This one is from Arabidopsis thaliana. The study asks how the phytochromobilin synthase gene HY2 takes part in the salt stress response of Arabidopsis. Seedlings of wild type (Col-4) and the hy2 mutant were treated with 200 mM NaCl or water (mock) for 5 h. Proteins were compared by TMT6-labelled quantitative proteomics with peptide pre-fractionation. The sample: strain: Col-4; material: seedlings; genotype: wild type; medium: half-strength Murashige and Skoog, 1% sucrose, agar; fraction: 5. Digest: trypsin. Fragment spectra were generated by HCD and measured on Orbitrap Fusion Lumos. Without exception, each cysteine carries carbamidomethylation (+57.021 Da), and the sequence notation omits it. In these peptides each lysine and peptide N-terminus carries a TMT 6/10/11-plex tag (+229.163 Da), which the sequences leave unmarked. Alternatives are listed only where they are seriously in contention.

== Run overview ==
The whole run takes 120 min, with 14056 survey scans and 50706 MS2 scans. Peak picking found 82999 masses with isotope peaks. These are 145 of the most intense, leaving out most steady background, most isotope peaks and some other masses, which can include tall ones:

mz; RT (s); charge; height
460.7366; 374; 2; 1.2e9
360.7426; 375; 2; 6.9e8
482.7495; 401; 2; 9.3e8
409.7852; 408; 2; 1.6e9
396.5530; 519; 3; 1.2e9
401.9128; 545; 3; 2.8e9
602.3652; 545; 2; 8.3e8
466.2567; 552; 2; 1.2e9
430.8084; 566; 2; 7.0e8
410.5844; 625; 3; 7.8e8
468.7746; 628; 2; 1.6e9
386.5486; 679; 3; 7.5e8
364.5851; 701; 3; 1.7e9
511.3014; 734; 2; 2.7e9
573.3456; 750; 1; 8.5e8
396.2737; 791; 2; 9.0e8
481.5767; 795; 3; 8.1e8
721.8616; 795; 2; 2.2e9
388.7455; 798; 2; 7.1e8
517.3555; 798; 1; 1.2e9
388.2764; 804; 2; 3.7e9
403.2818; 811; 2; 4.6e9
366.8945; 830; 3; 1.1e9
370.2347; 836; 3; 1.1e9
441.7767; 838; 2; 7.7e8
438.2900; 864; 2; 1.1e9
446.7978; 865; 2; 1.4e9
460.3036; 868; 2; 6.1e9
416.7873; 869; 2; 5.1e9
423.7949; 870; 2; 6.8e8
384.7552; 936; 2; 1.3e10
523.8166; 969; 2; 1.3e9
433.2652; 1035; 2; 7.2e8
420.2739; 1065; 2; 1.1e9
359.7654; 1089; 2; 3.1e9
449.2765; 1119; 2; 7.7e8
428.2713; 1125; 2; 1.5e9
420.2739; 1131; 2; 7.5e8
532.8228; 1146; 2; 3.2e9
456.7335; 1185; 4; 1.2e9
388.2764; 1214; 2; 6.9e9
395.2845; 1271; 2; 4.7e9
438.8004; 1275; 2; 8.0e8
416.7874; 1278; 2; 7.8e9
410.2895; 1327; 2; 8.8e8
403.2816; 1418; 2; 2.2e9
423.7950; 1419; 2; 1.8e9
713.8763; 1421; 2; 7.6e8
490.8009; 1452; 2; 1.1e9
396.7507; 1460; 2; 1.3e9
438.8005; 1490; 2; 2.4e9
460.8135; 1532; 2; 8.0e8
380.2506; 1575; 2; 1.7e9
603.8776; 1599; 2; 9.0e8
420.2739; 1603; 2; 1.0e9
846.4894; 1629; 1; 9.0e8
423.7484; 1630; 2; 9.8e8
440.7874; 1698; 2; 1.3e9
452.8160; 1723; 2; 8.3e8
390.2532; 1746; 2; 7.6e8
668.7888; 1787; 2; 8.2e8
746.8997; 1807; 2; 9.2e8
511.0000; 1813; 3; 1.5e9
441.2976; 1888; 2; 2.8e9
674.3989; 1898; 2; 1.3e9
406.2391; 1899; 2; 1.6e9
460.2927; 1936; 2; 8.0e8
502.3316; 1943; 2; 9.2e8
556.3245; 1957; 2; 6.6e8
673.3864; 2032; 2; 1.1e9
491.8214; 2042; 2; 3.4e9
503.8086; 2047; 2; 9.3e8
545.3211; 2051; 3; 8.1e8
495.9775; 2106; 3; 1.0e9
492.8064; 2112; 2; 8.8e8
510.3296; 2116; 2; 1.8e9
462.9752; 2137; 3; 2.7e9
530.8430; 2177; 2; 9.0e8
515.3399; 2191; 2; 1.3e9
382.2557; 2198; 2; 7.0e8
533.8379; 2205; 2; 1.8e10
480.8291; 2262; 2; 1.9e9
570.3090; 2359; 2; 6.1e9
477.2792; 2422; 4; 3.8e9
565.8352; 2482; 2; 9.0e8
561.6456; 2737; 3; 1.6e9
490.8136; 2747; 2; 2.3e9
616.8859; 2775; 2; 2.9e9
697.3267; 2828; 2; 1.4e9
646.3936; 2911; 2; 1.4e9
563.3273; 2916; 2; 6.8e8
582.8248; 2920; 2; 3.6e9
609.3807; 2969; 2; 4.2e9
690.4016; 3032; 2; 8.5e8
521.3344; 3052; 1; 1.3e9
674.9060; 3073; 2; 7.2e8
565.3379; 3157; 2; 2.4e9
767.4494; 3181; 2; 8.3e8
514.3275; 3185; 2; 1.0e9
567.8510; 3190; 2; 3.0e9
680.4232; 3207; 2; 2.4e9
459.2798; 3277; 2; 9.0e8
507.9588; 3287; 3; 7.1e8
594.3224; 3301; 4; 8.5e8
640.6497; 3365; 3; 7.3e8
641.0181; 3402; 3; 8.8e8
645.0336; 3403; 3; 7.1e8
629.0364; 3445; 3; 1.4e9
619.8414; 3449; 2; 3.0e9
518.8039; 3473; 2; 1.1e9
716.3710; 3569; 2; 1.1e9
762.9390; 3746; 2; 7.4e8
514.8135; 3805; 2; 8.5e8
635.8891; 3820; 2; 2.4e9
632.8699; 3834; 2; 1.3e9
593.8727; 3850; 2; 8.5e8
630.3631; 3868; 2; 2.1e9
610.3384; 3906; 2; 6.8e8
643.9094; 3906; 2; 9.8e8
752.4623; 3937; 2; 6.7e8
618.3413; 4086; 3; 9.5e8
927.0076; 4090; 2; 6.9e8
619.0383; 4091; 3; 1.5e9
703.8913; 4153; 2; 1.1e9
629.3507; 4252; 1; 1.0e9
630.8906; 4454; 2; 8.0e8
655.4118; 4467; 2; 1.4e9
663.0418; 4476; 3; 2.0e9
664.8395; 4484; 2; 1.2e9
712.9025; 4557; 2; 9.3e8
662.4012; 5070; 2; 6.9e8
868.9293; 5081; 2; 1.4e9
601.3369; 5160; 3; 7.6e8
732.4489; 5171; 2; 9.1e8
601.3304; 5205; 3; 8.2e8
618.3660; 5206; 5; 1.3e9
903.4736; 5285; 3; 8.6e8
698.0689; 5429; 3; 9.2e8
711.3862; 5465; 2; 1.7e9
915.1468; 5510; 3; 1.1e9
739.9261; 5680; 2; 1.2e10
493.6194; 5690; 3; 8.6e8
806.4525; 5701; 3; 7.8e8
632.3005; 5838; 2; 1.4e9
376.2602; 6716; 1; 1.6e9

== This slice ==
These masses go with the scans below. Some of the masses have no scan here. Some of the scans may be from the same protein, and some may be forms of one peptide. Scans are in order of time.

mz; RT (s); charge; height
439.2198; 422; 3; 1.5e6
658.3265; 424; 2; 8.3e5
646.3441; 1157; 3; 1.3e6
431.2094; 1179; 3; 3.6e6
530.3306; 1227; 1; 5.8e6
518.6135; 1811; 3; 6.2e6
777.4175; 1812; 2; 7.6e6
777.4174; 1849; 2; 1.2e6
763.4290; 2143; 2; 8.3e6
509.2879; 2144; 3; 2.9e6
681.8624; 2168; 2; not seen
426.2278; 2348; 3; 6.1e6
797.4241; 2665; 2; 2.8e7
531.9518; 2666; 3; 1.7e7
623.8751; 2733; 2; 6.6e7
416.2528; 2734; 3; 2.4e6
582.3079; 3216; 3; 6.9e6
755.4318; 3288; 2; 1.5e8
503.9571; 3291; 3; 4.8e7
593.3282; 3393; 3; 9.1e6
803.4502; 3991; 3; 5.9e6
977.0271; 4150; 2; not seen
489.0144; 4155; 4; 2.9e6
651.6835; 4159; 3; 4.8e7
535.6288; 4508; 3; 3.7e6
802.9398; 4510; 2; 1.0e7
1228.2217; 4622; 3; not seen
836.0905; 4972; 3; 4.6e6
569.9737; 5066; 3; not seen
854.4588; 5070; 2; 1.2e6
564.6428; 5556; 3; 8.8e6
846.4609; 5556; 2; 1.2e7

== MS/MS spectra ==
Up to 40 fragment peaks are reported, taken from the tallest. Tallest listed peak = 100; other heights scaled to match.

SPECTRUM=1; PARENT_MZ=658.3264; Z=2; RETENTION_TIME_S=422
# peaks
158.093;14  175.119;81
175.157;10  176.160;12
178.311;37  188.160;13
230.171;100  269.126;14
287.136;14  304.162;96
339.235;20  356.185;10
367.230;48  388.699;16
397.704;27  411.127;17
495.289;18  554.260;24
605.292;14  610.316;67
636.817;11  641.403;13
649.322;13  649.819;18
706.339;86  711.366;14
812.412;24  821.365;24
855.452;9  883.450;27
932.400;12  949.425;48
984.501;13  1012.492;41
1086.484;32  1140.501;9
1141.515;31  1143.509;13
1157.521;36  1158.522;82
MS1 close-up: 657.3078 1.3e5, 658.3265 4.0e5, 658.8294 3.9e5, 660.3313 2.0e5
Interpreted peaks: 158.09 is y1-17, 175.12 is y1, 230.17 is intact tag, 287.14 is y2-17, 304.16 is y2, 339.24 is a1, 356.19 is b4^2+, 367.23 is b1, 397.70 is b5-18^2+, 495.29 is b2, 605.29 is y5, 610.32 is b3, 649.32 is precursor-18^2+, 649.82 is precursor-17^2+, 706.34 is y6, 711.37 is b4, 812.41 is b5, 821.37 is y7, 855.45 is a6, 883.45 is b6, 932.40 is y8-17, 949.43 is y8, 984.50 is a7, 1012.49 is b7
Best match: HQDTTAEER (99%)
Source protein: Uncharacterized protein (At4g17540, A0A654FQ85)

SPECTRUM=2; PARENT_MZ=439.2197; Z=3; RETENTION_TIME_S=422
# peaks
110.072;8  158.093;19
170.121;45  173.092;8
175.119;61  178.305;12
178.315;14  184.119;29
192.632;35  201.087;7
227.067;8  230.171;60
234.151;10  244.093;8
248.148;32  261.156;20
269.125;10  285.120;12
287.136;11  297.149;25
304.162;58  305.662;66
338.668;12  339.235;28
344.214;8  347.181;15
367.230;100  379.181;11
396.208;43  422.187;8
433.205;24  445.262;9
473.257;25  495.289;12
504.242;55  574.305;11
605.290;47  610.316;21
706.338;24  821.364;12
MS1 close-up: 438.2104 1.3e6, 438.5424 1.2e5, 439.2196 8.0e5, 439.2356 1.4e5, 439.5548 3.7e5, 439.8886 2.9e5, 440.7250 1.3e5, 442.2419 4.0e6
Same neutral mass as scan 1, in a different charge state and at about the same time. Shared peaks include that scan's b1, b2, b3, y1, y2, y5, y6 and y7.
Interpreted peaks: 110.07 is Imm-H, 158.09 is y1-17, 173.09 is int(TA), 175.12 is y1, 184.12 is b1^2+, 201.09 is int(AE), 230.17 is intact tag, 244.09 is int(QD), 248.15 is b2^2+, 287.14 is y2-17, 297.15 is b3-17^2+, 304.16 is y2, 305.66 is b3^2+, 339.24 is a1, 347.18 is b4-18^2+, 367.23 is b1, 433.21 is y3, 495.29 is b2, 504.24 is y4, 605.29 is y5, 610.32 is b3, 706.34 is y6, 821.36 is y7
Best match: HQDTTAEER (99%)
Source protein: Uncharacterized protein (At4g17540, A0A654FQ85)

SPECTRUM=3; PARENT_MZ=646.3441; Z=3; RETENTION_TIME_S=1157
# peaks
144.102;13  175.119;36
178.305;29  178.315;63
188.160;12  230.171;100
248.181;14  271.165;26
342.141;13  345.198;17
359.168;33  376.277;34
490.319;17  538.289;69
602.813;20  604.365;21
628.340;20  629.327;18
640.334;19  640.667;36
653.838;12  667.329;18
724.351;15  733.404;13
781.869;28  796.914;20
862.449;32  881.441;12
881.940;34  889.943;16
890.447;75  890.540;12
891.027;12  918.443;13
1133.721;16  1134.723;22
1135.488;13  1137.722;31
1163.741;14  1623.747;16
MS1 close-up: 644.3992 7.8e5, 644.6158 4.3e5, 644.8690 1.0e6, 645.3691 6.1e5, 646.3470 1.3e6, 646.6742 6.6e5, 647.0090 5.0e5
Interpreted peaks: 230.17 is intact tag, 345.20 is b1, 376.28 is y1, 490.32 is y2, 538.29 is b5^2+, 602.81 is b6^2+, 604.37 is y3, 640.33 is precursor-18^3+, 640.67 is precursor-17^3+, 667.33 is b7^2+, 724.35 is b8^2+, 733.40 is y4, 796.91 is y9^2+, 862.45 is y5
Best match: DKEEDEENNK (80%)
Source protein: CCHC-type domain-containing protein (C24_LOCUS16492, A0A5S9XNB9), if the peptide is right

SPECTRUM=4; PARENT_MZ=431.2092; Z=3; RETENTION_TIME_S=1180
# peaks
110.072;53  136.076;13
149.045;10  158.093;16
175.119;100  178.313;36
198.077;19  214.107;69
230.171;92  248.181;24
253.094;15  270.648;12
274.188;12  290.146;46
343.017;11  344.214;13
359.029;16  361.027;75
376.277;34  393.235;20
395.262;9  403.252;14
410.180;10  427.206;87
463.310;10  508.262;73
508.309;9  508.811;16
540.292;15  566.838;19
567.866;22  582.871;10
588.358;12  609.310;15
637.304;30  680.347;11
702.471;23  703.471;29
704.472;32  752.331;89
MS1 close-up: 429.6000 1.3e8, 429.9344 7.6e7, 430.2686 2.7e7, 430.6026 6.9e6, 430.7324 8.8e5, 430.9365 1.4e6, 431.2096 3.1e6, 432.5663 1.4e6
Interpreted peaks: 110.07 is Imm-H, 136.08 is Imm-Y, 158.09 is y1-17, 175.12 is y1, 214.11 is y3^2+, 230.17 is intact tag, 253.09 is int(HD), 270.65 is y4^2+, 290.15 is y2, 393.24 is b1, 410.18 is y3-17, 427.21 is y3, 508.26 is b2, 540.29 is y4, 609.31 is a3, 637.30 is b3, 752.33 is b4
Best match: YDEDIHDR (99%)
Source protein: non-specific serine/threonine protein kinase (AT9943_LOCUS3650, A0A7G2E038) (or a close relative)

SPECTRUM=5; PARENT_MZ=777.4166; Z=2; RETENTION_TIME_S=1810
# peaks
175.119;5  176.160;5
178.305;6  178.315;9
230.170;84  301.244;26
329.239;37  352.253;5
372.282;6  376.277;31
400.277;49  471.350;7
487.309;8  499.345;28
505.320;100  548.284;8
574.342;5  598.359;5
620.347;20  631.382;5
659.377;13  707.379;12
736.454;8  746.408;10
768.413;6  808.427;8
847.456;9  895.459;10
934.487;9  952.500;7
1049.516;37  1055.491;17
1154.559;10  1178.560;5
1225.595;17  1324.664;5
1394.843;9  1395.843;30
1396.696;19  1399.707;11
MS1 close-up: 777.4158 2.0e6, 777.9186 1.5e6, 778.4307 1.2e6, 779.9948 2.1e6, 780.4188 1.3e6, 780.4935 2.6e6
Interpreted peaks: 230.17 is intact tag, 301.24 is a1, 329.24 is b1, 372.28 is a2, 376.28 is y1, 400.28 is b2, 471.35 is a3, 487.31 is y2-18, 499.35 is b3, 505.32 is y2, 620.35 is y3, 631.38 is a4, 659.38 is b4, 707.38 is y4, 746.41 is b5, 768.41 is precursor-18^2+, 808.43 is y5, 847.46 is b6, 895.46 is y6, 934.49 is b7, 1049.52 is b8, 1055.49 is y7, 1154.56 is y8, 1178.56 is b9, 1225.60 is y9
Best match: VAVCSTSN(deam)EK (99%)
Source protein: hypothetical protein (AT9943_LOCUS13066, A0A7G2EW72)

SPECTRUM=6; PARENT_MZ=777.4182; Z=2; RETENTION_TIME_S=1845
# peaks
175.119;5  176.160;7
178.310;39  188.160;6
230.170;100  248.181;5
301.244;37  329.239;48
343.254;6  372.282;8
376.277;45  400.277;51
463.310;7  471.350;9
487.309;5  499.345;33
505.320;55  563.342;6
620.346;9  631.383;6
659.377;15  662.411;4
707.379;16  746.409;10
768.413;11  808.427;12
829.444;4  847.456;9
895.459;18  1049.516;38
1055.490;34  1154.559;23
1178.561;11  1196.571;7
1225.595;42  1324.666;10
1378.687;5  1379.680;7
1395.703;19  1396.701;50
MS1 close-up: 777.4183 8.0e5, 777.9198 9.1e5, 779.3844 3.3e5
Same precursor as scan 5. Shared peaks include scan 5's y2, y3, y4, y5, y6, y7, y8 and y9.
Interpreted peaks: 230.17 is intact tag, 301.24 is a1, 329.24 is b1, 372.28 is a2, 376.28 is y1, 400.28 is b2, 471.35 is a3, 487.31 is y2-18, 499.35 is b3, 505.32 is y2, 620.35 is y3, 631.38 is a4, 659.38 is b4, 707.38 is y4, 746.41 is b5, 768.41 is precursor-18^2+, 808.43 is y5, 829.44 is b6-18, 847.46 is b6, 895.46 is y6, 1049.52 is b8, 1055.49 is y7, 1154.56 is y8, 1178.56 is b9, 1225.60 is y9
Best match: VAVCSTSN(deam)EK (99%)
Source protein: hypothetical protein (AT9943_LOCUS13066, A0A7G2EW72)

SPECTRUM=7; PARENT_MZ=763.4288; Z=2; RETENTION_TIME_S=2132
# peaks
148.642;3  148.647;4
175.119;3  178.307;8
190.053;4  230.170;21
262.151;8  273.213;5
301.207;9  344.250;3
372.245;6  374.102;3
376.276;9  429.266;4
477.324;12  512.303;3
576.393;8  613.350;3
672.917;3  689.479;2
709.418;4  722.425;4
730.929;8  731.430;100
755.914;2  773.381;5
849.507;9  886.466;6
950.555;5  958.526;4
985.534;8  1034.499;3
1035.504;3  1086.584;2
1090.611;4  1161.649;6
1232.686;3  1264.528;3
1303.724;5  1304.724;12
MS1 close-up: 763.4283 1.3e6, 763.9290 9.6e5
Interpreted peaks: 230.17 is intact tag, 273.21 is a1, 301.21 is b1, 344.25 is a2, 372.25 is b2, 376.28 is y1, 429.27 is b3, 477.32 is y2, 512.30 is b4-64, 576.39 is y3, 613.35 is b5-64, 689.48 is y4, 731.43 is precursor-64^2+, 773.38 is b6-64, 849.51 is y5, 886.47 is b7-64, 950.56 is y6, 985.53 is b8-64, 1086.58 is b9-64, 1090.61 is y8-64, 1161.65 is y9-64
Best match: AAGM(ox)TCIVTK (99%)
Source protein: hypothetical protein (AT9943_LOCUS13066, A0A7G2EW72)

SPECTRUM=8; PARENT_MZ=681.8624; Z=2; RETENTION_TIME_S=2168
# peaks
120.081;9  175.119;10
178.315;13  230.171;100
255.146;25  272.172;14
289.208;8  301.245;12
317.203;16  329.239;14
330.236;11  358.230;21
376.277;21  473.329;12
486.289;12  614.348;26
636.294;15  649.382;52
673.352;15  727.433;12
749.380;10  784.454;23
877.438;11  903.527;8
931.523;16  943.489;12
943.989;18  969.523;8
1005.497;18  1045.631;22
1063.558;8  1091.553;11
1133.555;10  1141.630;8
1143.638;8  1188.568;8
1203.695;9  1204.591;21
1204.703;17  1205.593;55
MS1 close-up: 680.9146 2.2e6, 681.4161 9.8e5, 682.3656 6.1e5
Interpreted peaks: 120.08 is Imm-F, 175.12 is y1, 230.17 is intact tag, 255.15 is y2-17, 272.17 is y2, 330.24 is a1, 358.23 is b1, 486.29 is b2, 614.35 is b3, 636.29 is y5, 673.35 is precursor-17^2+, 727.43 is b4, 749.38 is y6, 784.45 is b5, 877.44 is y7, 903.53 is a6, 931.52 is b6, 1005.50 is y8, 1063.56 is a7, 1091.55 is b7
Best match: QQQIGFCPR (99%)
Source protein: hypothetical protein (AT9943_LOCUS13066, A0A7G2EW72)

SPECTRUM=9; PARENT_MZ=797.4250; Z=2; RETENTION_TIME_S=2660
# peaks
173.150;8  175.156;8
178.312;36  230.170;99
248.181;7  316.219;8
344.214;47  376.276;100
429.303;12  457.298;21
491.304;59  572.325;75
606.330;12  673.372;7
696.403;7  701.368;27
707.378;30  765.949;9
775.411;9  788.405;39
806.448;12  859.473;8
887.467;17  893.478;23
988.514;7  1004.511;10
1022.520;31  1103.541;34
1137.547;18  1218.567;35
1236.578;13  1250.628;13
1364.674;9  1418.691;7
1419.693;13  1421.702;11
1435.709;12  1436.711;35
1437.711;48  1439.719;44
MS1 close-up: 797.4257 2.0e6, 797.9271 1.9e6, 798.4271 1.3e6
Interpreted peaks: 230.17 is intact tag, 316.22 is a1, 344.21 is b1, 376.28 is y1, 429.30 is a2, 457.30 is b2, 491.30 is y2, 572.33 is b3, 606.33 is y3, 673.37 is a4, 701.37 is b4, 707.38 is y4, 788.41 is b5, 806.45 is y5, 859.47 is a6, 887.47 is b6, 893.48 is y6, 988.51 is b7, 1004.51 is y7-18, 1022.52 is y7, 1103.54 is b8, 1137.55 is y8, 1218.57 is b9, 1250.63 is y9
Best match: NLDESVTDDK (99%)
Source protein: Polyadenylate-binding protein 8 (PAB8, Q9FXA2)

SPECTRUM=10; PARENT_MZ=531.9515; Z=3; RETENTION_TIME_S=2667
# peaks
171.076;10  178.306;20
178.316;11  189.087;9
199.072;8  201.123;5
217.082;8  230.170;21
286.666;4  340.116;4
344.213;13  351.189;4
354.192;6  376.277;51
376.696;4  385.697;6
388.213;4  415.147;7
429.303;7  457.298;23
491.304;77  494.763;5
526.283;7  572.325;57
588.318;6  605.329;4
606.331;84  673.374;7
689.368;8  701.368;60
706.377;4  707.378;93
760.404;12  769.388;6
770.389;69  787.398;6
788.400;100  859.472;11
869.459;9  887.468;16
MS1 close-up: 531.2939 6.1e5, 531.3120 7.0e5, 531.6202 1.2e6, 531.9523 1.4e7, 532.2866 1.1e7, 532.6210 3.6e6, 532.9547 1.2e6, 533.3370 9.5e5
Same neutral mass as scan 9, in a different charge state and at about the same time. Shared peaks include scan 9's b3, b4, b5, b6, y1, y2, y3 and y4.
Interpreted peaks: 189.09 is int(ES-28), 199.07 is int(ES-18), 201.12 is int(VT), 217.08 is int(ES), 230.17 is intact tag, 344.21 is b1, 354.19 is y4^2+, 376.28 is y1, 429.30 is a2, 457.30 is b2, 491.30 is y2, 572.33 is b3, 588.32 is y3-18, 606.33 is y3, 673.37 is a4, 689.37 is y4-18, 701.37 is b4, 707.38 is y4, 760.40 is a5, 770.39 is b5-18, 788.40 is b5, 859.47 is a6, 869.46 is b6-18, 887.47 is b6
Best match: NLDESVTDDK (99%)
Source protein: Polyadenylate-binding protein 8 (PAB8, Q9FXA2)

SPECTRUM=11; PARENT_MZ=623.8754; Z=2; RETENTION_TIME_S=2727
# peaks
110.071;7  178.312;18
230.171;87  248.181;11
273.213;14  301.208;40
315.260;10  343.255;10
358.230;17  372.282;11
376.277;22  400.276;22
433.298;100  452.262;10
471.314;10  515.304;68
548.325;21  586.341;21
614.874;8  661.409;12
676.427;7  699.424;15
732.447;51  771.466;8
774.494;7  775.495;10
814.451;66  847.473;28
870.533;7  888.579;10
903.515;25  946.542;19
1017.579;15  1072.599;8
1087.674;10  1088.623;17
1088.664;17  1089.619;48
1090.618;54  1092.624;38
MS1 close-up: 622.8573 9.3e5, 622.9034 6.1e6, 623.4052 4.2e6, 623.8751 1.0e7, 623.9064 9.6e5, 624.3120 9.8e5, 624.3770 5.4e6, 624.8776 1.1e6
Interpreted peaks: 230.17 is intact tag, 273.21 is a1, 301.21 is b1, 372.28 is a2, 376.28 is y1, 400.28 is b2, 433.30 is y2, 515.30 is b3, 548.33 is y3, 586.34 is b4, 614.87 is precursor-18^2+, 661.41 is y4, 699.42 is b5, 732.45 is y5, 814.45 is b6, 847.47 is y6, 946.54 is y7
Best match: AVDALN(deam)GK (99%)
Source protein: Polyadenylate-binding protein 8 (PAB8, Q9FXA2)

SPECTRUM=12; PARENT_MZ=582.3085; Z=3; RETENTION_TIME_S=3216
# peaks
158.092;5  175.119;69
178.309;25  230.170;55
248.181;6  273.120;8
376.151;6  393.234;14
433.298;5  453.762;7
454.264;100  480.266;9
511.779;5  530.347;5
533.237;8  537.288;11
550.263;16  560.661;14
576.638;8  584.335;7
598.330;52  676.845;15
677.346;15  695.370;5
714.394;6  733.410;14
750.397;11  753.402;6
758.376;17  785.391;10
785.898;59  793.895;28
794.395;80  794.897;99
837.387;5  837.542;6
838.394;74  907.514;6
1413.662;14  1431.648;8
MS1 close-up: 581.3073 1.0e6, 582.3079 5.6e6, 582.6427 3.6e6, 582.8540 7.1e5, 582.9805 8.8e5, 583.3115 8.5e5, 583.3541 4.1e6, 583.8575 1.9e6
Interpreted peaks: 158.09 is y1-17, 175.12 is y1, 230.17 is intact tag, 273.12 is y2-17, 376.15 is int(PYD), 393.23 is b1, 454.26 is y5^2+, 480.27 is b2, 511.78 is y6^2+, 533.24 is y4-17, 537.29 is b3, 550.26 is y4, 576.64 is precursor-17^3+, 598.33 is b6^2+, 676.85 is y9^2+, 677.35 is y9^2+ iso1, 733.41 is int(DKPY), 785.90 is b9^2+, 838.39 is b5, 907.51 is y5
Best match: YSGWDKPYDR (99%)
Source protein: CCHC-type domain-containing protein (C24_LOCUS16492, A0A5S9XNB9)

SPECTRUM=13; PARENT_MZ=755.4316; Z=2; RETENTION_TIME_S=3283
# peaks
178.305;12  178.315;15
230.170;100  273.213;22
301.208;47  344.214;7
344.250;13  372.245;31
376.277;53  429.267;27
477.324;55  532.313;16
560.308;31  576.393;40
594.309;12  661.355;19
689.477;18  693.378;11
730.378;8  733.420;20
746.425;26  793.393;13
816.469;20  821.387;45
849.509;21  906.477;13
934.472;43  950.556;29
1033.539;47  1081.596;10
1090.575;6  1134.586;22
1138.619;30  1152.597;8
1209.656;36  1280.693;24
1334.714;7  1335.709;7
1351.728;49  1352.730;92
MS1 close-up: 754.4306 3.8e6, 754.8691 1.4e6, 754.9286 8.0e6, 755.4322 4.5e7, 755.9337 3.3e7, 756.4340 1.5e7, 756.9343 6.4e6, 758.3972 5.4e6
Against scan 7, the neutral mass is about 15.99 Da lighter. Recurring here: that scan's b2, b3, y1, y2, y3, y4, y5 and y6.
Interpreted peaks: 230.17 is intact tag, 273.21 is a1, 301.21 is b1, 344.25 is a2, 372.25 is b2, 376.28 is y1, 429.27 is b3, 477.32 is y2, 532.31 is a4, 560.31 is b4, 576.39 is y3, 661.36 is b5, 689.48 is y4, 746.43 is precursor-18^2+, 793.39 is a6, 821.39 is b6, 849.51 is y5, 906.48 is a7, 934.47 is b7, 950.56 is y6, 1033.54 is b8, 1081.60 is y7, 1134.59 is b9, 1138.62 is y8, 1209.66 is y9
Best match: AAGMTCIVTK (99%)
Source protein: hypothetical protein (AT9943_LOCUS13066, A0A7G2EW72)

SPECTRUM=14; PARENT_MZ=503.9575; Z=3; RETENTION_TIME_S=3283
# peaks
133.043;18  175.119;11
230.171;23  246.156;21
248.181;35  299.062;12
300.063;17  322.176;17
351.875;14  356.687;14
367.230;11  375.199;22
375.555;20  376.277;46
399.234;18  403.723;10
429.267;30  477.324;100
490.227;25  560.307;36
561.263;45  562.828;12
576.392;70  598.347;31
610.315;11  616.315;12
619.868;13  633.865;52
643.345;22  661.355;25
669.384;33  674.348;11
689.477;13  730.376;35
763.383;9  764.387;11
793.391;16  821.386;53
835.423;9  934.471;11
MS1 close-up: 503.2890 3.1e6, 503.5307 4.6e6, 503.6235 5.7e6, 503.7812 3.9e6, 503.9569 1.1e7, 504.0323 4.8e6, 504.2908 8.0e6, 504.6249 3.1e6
The same neutral mass as scan 13, at another charge and at about the same time. Recurring here: that scan's b4, b5, b6, b7, y1, y2, y3 and y4.
Interpreted peaks: 133.04 is Imm-C(cam), 230.17 is intact tag, 376.28 is y1, 429.27 is b3, 477.32 is y2, 560.31 is b4, 576.39 is y3, 643.35 is b5-18, 661.36 is b5, 689.48 is y4, 793.39 is a6, 821.39 is b6, 934.47 is b7
Best match: AAGMTCIVTK (99%)
Source protein: hypothetical protein (AT9943_LOCUS13066, A0A7G2EW72)

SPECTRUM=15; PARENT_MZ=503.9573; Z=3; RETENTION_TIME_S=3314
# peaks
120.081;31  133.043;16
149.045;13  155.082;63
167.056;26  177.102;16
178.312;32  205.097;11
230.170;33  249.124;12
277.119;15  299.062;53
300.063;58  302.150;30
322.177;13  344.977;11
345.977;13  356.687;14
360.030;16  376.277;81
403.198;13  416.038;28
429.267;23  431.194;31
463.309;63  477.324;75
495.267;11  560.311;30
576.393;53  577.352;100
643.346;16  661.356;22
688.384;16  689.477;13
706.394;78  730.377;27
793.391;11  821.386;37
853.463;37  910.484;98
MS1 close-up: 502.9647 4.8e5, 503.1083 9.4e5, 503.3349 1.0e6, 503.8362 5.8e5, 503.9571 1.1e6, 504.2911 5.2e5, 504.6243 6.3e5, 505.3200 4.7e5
The same precursor as scan 14. The peaks in common include scan 14's b3, b4, b5, b6, y1, y2, y3 and y4.
Interpreted peaks: 133.04 is Imm-C(cam), 230.17 is intact tag, 376.28 is y1, 429.27 is b3, 477.32 is y2, 560.31 is b4, 576.39 is y3, 643.35 is b5-18, 661.36 is b5, 689.48 is y4, 793.39 is a6, 821.39 is b6
Best match: AAGMTCIVTK (99%)
Source protein: hypothetical protein (AT9943_LOCUS13066, A0A7G2EW72)

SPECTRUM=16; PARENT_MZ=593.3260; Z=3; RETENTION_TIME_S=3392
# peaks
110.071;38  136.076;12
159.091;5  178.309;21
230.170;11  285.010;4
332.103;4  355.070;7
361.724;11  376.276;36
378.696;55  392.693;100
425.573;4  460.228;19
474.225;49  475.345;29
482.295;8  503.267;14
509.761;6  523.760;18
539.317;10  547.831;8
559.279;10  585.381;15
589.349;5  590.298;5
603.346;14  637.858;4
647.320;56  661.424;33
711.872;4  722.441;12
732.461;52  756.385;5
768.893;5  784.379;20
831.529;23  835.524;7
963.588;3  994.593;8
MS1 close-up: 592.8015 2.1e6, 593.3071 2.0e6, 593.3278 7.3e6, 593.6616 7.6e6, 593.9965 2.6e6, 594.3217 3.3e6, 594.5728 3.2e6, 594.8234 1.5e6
Interpreted peaks: 110.07 is Imm-H, 136.08 is Imm-Y, 159.09 is Imm-W, 230.17 is intact tag, 376.28 is y1, 392.69 is b6^2+, 474.23 is b7^2+, 475.35 is y2, 503.27 is b3, 523.76 is b8^2+, 559.28 is b9^2+, 590.30 is b4, 647.32 is b5, 661.42 is y3, 732.46 is y4, 756.39 is a6, 784.38 is b6, 831.53 is y5, 994.59 is y6
Best match: SADSGHYVAWVK (99%)
Source protein: Ubiquitin carboxyl-terminal hydrolase 6 (UBP6, Q949Y0) (or a close relative)

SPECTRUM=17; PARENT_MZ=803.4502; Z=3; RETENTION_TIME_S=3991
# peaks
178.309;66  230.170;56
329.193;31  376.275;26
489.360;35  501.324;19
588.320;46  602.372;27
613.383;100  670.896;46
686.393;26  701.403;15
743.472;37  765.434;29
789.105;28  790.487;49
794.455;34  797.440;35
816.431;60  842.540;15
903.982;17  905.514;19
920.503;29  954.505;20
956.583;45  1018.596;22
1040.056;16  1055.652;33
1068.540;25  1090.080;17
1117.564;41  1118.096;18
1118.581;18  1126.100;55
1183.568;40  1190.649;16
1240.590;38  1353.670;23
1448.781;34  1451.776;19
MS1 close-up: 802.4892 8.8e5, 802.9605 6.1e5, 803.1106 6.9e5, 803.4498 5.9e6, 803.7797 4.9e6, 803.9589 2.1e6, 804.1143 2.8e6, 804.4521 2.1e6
Interpreted peaks: 230.17 is intact tag, 329.19 is y3, 501.32 is b3, 602.37 is b4, 613.38 is y10^2+, 670.90 is y11^2+, 743.47 is y5, 765.43 is b5, 797.44 is precursor-18^3+, 842.54 is y6, 903.98 is y15^2+, 954.51 is y16^2+, 956.58 is y7, 1055.65 is y8, 1068.54 is b8, 1183.57 is b9, 1240.59 is b10, 1353.67 is b11
Best match: TGLTYTSDDGLVNVGKPGR (90%)
Source protein: non-specific serine/threonine protein kinase (AT9943_LOCUS3650, A0A7G2E038)

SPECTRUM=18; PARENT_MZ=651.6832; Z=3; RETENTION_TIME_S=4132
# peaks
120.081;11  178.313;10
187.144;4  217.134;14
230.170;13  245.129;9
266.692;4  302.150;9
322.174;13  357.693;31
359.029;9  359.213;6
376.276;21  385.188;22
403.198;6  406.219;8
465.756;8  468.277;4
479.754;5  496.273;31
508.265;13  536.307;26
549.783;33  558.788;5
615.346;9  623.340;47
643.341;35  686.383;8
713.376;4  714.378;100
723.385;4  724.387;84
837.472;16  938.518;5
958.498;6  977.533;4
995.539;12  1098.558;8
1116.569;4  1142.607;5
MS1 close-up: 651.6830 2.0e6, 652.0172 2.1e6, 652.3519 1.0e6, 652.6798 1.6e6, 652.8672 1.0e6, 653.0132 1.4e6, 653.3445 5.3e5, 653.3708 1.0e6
Interpreted peaks: 120.08 is Imm-F, 217.13 is int(PF-28), 230.17 is intact tag, 245.13 is int(PF), 302.15 is int(PFG), 322.17 is b3^2+, 357.69 is b4^2+, 359.21 is b1, 376.28 is y1, 403.20 is int(PFGT), 406.22 is b5^2+, 468.28 is a2, 479.75 is b6^2+, 496.27 is b2, 508.27 is b7^2+, 536.31 is y2, 549.78 is b8-18^2+, 558.79 is b8^2+, 615.35 is a3, 623.34 is y3, 643.34 is b3, 686.38 is a4, 714.38 is b4, 724.39 is y4, 837.47 is y5, 938.52 is y6, 958.50 is b6, 977.53 is y7-18, 995.54 is y7, 1098.56 is b8-18, 1116.57 is b8, 1142.61 is y8
Best match: EHFAPFGTITSCK (99%)
Source protein: Polyadenylate-binding protein 8 (PAB8, Q9FXA2)

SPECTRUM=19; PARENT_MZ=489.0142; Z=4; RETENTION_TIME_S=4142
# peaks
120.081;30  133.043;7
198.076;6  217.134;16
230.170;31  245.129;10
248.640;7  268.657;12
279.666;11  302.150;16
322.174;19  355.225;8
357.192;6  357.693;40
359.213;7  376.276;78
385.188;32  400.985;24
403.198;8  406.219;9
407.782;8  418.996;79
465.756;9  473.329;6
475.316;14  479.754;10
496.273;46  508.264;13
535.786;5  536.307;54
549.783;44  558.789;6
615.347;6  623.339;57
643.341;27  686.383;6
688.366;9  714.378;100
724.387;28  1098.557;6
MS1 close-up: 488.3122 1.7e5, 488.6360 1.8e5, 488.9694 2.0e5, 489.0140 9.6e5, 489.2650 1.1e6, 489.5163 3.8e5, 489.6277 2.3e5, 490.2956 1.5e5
Same neutral mass as scan 18, in a different charge state and at about the same time. Recurring here: that scan's b5^2+, b6^2+, b7^2+, b8^2+, y1, y2, y3 and y4.
Interpreted peaks: 120.08 is Imm-F, 133.04 is Imm-C(cam), 217.13 is int(PF-28), 230.17 is intact tag, 245.13 is int(PF), 248.64 is b2^2+, 268.66 is y2^2+, 302.15 is int(PFG), 322.17 is b3^2+, 357.69 is b4^2+, 359.21 is b1, 376.28 is y1, 403.20 is int(PFGT), 406.22 is b5^2+, 479.75 is b6^2+, 496.27 is b2, 508.26 is b7^2+, 536.31 is y2, 549.78 is b8-18^2+, 558.79 is b8^2+, 615.35 is a3, 623.34 is y3, 643.34 is b3, 686.38 is a4, 714.38 is b4, 724.39 is y4, 1098.56 is b8-18
Best match: EHFAPFGTITSCK (99%)
Source protein: Polyadenylate-binding protein 8 (PAB8, Q9FXA2)

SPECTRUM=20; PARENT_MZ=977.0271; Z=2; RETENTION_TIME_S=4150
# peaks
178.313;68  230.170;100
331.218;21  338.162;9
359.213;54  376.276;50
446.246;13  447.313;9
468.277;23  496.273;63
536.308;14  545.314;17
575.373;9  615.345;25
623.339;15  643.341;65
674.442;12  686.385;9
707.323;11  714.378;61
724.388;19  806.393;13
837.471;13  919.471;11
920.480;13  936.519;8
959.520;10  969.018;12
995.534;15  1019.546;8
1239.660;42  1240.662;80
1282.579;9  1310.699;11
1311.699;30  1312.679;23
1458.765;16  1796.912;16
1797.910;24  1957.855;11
Same neutral mass as scan 18, in a different charge state and at about the same time. Shared peaks include scan 18's b3, b4, y1, y2, y3, y4, y5 and y7.
Interpreted peaks: 230.17 is intact tag, 331.22 is a1, 359.21 is b1, 376.28 is y1, 468.28 is a2, 496.27 is b2, 536.31 is y2, 615.35 is a3, 623.34 is y3, 643.34 is b3, 686.39 is a4, 714.38 is b4, 724.39 is y4, 837.47 is y5, 995.53 is y7, 1239.66 is y9, 1310.70 is y10, 1312.68 is b10-18
Best match: EHFAPFGTITSCK (90%)
Source protein: Polyadenylate-binding protein 8 (PAB8, Q9FXA2)

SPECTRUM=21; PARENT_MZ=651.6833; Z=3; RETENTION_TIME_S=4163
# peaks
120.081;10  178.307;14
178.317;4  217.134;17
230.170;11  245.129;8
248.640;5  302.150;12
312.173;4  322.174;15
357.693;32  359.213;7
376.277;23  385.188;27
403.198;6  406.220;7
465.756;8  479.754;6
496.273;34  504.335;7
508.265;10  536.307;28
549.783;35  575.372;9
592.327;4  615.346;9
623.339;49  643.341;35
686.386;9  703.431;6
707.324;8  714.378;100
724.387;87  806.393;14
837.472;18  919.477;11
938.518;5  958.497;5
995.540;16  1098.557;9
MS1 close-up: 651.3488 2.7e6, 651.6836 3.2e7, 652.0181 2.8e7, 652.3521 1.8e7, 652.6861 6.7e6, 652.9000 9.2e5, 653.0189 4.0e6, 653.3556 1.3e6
Same precursor as scan 18. The peaks in common include that scan's b7^2+, y1, y2, y3, y4, y5, y6 and y7.
Interpreted peaks: 120.08 is Imm-F, 217.13 is int(PF-28), 230.17 is intact tag, 245.13 is int(PF), 248.64 is b2^2+, 302.15 is int(PFG), 312.17 is y3^2+, 322.17 is b3^2+, 357.69 is b4^2+, 359.21 is b1, 376.28 is y1, 403.20 is int(PFGT), 406.22 is b5^2+, 479.75 is b6^2+, 496.27 is b2, 508.27 is b7^2+, 536.31 is y2, 549.78 is b8-18^2+, 615.35 is a3, 623.34 is y3, 643.34 is b3, 686.39 is a4, 714.38 is b4, 724.39 is y4, 837.47 is y5, 938.52 is y6, 958.50 is b6, 995.54 is y7, 1098.56 is b8-18
Best match: EHFAPFGTITSCK (99%)
Source protein: Polyadenylate-binding protein 8 (PAB8, Q9FXA2)

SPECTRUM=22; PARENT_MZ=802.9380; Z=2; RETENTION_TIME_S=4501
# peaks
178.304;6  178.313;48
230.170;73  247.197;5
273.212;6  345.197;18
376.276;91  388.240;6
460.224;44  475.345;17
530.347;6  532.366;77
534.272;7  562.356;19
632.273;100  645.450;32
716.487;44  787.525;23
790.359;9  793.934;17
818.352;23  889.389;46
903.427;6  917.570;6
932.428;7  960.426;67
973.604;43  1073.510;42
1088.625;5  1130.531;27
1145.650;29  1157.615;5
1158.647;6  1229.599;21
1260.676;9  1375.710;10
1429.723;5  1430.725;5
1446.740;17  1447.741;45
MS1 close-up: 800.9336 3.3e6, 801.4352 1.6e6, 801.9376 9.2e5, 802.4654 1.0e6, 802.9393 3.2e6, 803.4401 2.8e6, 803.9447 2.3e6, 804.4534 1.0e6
Interpreted peaks: 230.17 is intact tag, 345.20 is b1, 376.28 is y1, 460.22 is b2, 475.35 is y2, 532.37 is y3, 632.27 is b4, 645.45 is y4, 716.49 is y5, 787.53 is y6, 790.36 is a5, 793.93 is precursor-18^2+, 818.35 is b5, 889.39 is b6, 932.43 is a7, 960.43 is b7, 973.60 is y7, 1073.51 is b8, 1088.63 is y8, 1130.53 is b9, 1145.65 is y9, 1229.60 is b10, 1260.68 is y10
Best match: DDGDWAAIGVK (99%)
Source protein: Ubiquitin carboxyl-terminal hydrolase 6 (UBP6, Q949Y0)

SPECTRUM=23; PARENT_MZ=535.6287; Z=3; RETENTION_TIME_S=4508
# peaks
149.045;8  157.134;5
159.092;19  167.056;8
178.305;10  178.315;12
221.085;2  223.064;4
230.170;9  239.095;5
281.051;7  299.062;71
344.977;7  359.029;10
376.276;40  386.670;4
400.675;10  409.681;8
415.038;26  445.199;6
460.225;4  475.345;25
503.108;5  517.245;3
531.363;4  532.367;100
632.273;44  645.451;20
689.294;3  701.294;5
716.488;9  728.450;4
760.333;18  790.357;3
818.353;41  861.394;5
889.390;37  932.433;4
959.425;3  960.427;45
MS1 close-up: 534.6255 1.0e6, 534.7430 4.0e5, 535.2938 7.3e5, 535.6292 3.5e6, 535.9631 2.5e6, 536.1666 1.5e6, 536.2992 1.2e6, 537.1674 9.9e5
Same neutral mass as scan 22, at another charge and at about the same time. The peaks in common include scan 22's b5, b6, b7, y1, y2, y3, y4 and y5.
Interpreted peaks: 159.09 is Imm-W, 230.17 is intact tag, 376.28 is y1, 460.23 is b2, 475.35 is y2, 517.25 is b3, 532.37 is y3, 632.27 is b4, 645.45 is y4, 716.49 is y5, 790.36 is a5, 818.35 is b5, 861.39 is a6, 889.39 is b6, 932.43 is a7, 960.43 is b7
Best match: DDGDWAAIGVK (99%)
Source protein: Ubiquitin carboxyl-terminal hydrolase 6 (UBP6, Q949Y0)

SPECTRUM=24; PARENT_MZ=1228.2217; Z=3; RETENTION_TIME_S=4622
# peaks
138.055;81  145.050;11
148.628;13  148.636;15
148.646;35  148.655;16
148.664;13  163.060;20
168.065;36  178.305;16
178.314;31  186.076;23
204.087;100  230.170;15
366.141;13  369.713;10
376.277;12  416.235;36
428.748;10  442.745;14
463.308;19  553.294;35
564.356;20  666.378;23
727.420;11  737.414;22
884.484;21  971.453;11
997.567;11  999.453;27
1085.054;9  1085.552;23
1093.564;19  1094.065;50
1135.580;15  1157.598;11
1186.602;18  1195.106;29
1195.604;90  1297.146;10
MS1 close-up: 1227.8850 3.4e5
Interpreted peaks: -
Best match: none found

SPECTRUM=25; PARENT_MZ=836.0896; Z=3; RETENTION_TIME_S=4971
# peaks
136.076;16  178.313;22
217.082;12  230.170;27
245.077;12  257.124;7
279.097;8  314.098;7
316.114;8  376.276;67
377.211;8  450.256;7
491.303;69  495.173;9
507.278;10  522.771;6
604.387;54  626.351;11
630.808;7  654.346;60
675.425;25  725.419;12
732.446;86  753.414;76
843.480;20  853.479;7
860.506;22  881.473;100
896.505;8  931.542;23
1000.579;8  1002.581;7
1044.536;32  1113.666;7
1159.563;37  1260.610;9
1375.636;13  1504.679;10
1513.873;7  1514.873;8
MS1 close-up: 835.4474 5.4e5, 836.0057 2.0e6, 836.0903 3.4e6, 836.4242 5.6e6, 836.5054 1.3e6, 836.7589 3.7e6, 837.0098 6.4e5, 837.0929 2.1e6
Interpreted peaks: 136.08 is Imm-Y, 217.08 is int(DT), 230.17 is intact tag, 245.08 is int(DE), 257.12 is int(AQG), 279.10 is int(YD), 316.11 is int(DEA), 376.28 is y1, 450.26 is b2, 491.30 is y2, 495.17 is int(YDTD), 507.28 is b3, 604.39 is y3, 626.35 is a4, 654.35 is b4, 675.43 is y4, 725.42 is a5, 732.45 is y5, 753.41 is b5, 843.48 is y6-17, 853.48 is a6, 860.51 is y6, 881.47 is b6, 931.54 is y7, 1002.58 is y8, 1044.54 is b7, 1159.56 is b8, 1260.61 is b9, 1375.64 is b10, 1504.68 is b11
Best match: GYGFVQYDTDEAAQGAIDK (99%)
Source protein: Polyadenylate-binding protein 8 (PAB8, Q9FXA2)

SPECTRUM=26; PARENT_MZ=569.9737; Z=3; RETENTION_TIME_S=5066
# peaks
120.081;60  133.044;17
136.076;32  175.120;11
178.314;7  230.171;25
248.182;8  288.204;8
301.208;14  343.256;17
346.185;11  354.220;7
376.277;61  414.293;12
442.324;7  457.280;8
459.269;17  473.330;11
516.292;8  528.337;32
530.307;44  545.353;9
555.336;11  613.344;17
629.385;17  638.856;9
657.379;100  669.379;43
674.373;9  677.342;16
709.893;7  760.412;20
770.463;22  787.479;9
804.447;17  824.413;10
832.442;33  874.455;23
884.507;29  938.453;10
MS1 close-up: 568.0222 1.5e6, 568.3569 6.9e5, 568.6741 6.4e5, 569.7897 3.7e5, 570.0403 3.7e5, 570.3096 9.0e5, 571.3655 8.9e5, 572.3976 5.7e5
Interpreted peaks: 120.08 is Imm-F, 175.12 is y1, 230.17 is intact tag, 301.21 is b1, 346.19 is y3, 414.29 is b2, 459.27 is y4, 528.34 is b3, 530.31 is y5, 613.34 is y6-64, 629.39 is a4, 657.38 is b4, 677.34 is y6, 760.41 is y7-64, 770.46 is b5, 824.41 is y7, 874.46 is y8-64, 884.51 is b6, 938.45 is y8
Best match: ALNELNFM(ox)ALNGR (99%)
Source protein: Polyadenylate-binding protein 8 (PAB8, Q9FXA2)

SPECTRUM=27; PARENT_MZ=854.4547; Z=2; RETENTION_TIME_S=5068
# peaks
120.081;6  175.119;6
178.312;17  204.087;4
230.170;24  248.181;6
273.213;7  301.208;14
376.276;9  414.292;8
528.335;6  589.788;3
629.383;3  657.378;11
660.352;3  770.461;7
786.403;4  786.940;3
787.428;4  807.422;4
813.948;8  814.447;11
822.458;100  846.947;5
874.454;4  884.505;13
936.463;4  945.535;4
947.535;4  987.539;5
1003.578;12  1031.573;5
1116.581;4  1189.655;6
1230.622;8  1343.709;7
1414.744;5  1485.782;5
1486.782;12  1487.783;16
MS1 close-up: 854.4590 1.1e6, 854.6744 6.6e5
The same neutral mass as scan 26, in a different charge state and at about the same time. The peaks in common include scan 26's b1, b2, b3, b4, b5, b6 and y1.
Interpreted peaks: 120.08 is Imm-F, 175.12 is y1, 230.17 is intact tag, 273.21 is a1, 301.21 is b1, 414.29 is b2, 528.34 is b3, 629.38 is a4, 657.38 is b4, 770.46 is b5, 822.46 is precursor-64^2+, 874.45 is y8-64, 884.51 is b6, 987.54 is y9-64, 1003.58 is a7, 1031.57 is b7, 1116.58 is y10-64, 1230.62 is y11-64, 1343.71 is y12-64
Best match: ALNELNFM(ox)ALNGR (99%)
Source protein: Polyadenylate-binding protein 8 (PAB8, Q9FXA2)

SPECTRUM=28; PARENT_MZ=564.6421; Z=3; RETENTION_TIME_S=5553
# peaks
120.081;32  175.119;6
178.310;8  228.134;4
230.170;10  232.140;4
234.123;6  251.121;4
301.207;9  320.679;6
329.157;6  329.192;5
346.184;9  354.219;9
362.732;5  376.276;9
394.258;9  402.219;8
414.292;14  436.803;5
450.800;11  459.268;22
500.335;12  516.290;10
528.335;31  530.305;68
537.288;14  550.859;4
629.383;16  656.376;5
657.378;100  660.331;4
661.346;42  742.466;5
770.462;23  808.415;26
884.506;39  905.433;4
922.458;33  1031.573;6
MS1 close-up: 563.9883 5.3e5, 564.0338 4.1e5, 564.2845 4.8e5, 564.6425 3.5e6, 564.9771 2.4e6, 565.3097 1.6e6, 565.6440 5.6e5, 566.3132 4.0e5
Relative to scan 27, this peptide measures about 15.99 Da lighter. Recurring here: that scan's b1, b2, b3, b4, b5, b6, b7 and y1.
Interpreted peaks: 120.08 is Imm-F, 175.12 is y1, 228.13 is int(LN), 230.17 is intact tag, 232.14 is y2, 301.21 is b1, 329.16 is y3-17, 346.18 is y3, 414.29 is b2, 459.27 is y4, 500.34 is a3, 528.34 is b3, 530.31 is y5, 629.38 is a4, 657.38 is b4, 661.35 is y6, 742.47 is a5, 770.46 is b5, 808.42 is y7, 884.51 is b6, 905.43 is y8-17, 922.46 is y8, 1031.57 is b7
Best match: ALNELNFMALNGR (99%)
Source protein: Polyadenylate-binding protein 8 (PAB8, Q9FXA2)

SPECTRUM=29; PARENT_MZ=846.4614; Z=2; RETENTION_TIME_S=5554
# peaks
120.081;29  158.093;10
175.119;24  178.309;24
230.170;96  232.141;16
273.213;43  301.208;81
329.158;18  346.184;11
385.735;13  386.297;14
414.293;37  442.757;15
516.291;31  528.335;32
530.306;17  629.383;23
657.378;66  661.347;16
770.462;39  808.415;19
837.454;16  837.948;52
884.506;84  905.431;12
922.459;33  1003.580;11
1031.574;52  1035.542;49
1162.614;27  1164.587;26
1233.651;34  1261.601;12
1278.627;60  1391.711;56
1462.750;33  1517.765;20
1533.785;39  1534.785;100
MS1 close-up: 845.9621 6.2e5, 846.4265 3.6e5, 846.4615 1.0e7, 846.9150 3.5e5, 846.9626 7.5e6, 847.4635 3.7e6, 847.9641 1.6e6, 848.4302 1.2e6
Same neutral mass as scan 28, at another charge and at about the same time. Recurring here: scan 28's b7, y1, y2, y3, y5, y6, y7 and y8.
Interpreted peaks: 120.08 is Imm-F, 158.09 is y1-17, 175.12 is y1, 230.17 is intact tag, 232.14 is y2, 273.21 is a1, 301.21 is b1, 329.16 is y3-17, 346.18 is y3, 386.30 is a2, 414.29 is b2, 528.34 is b3, 530.31 is y5, 629.38 is a4, 657.38 is b4, 661.35 is y6, 770.46 is b5, 808.42 is y7, 837.45 is precursor-18^2+, 837.95 is precursor-17^2+, 884.51 is b6, 905.43 is y8-17, 922.46 is y8, 1003.58 is a7, 1031.57 is b7, 1035.54 is y9, 1162.61 is b8, 1164.59 is y10, 1233.65 is b9, 1261.60 is y11-17, 1278.63 is y11, 1391.71 is y12
Best match: ALNELNFMALNGR (99%)
Source protein: Polyadenylate-binding protein 8 (PAB8, Q9FXA2)

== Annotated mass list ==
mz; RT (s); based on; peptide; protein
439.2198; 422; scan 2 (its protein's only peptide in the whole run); HQDTTAEER; Uncharacterized protein (A0A654FQ85) (rests on one peptide)
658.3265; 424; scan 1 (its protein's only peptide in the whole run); HQDTTAEER; Uncharacterized protein (A0A654FQ85) (rests on one peptide)
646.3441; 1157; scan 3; DKEEDEENNK (uncertain); CCHC-type domain-containing protein (A0A5S9XNB9), if the peptide is right
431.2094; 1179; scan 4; YDEDIHDR; non-specific serine/threonine protein kinase (A0A7G2E038) (or a close relative)
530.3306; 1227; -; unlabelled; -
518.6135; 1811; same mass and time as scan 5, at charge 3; VAVCSTSN(deam)EK; hypothetical protein (A0A7G2EW72)
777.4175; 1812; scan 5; VAVCSTSN(deam)EK; hypothetical protein (A0A7G2EW72)
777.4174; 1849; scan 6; VAVCSTSN(deam)EK; hypothetical protein (A0A7G2EW72)
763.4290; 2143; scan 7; AAGM(ox)TCIVTK; hypothetical protein (A0A7G2EW72)
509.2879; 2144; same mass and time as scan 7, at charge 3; AAGM(ox)TCIVTK; hypothetical protein (A0A7G2EW72)
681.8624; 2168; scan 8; QQQIGFCPR; hypothetical protein (A0A7G2EW72)
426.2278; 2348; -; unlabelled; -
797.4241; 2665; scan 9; NLDESVTDDK; PAB8
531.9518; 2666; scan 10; NLDESVTDDK; PAB8
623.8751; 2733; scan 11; AVDALN(deam)GK; PAB8
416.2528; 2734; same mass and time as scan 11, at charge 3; AVDALN(deam)GK; PAB8
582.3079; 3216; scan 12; YSGWDKPYDR; CCHC-type domain-containing protein (A0A5S9XNB9)
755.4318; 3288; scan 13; AAGMTCIVTK; hypothetical protein (A0A7G2EW72)
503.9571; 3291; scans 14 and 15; AAGMTCIVTK; hypothetical protein (A0A7G2EW72)
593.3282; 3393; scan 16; SADSGHYVAWVK; UBP6 (or a close relative)
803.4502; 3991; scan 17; TGLTYTSDDGLVNVGKPGR; non-specific serine/threonine protein kinase (A0A7G2E038)
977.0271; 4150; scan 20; EHFAPFGTITSCK; PAB8
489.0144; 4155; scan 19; EHFAPFGTITSCK; PAB8
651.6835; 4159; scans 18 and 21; EHFAPFGTITSCK; PAB8
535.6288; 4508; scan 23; DDGDWAAIGVK; UBP6
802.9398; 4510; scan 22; DDGDWAAIGVK; UBP6
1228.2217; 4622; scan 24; unlabelled; -
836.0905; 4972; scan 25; GYGFVQYDTDEAAQGAIDK; PAB8
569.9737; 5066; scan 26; ALNELNFM(ox)ALNGR; PAB8
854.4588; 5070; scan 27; ALNELNFM(ox)ALNGR; PAB8
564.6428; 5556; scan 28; ALNELNFMALNGR; PAB8
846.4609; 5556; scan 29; ALNELNFMALNGR; PAB8

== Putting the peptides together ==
- Scans 4 and 17: 2 peptides of non-specific serine/threonine protein kinase (AT9943_LOCUS3650, A0A7G2E038). These scans cover residues 787-794 and 1323-1341 of its 1909 residues. 1 of the peptides could also come from a close relative.
- Scans 5, 6, 7, 8, 13, 14 and 15: 3 peptides of hypothetical protein (AT9943_LOCUS13066, A0A7G2EW72). These scans cover residues 194-203, 268-277 and 777-785 of its 2445 residues.
- Scans 9, 10, 11, 18, 19, 20, 21, 25, 26, 27, 28 and 29: 5 peptides of Polyadenylate-binding protein 8 (PAB8, Q9FXA2). These scans cover residues 102-114, 174-192, 280-287, 333-342 and 345-357 of its 671 residues.
- Scans 16, 22 and 23: 2 peptides of Ubiquitin carboxyl-terminal hydrolase 6 (UBP6, Q949Y0). These scans cover residues 53-63 and 425-436 of its 482 residues. 1 of the peptides could also come from a close relative.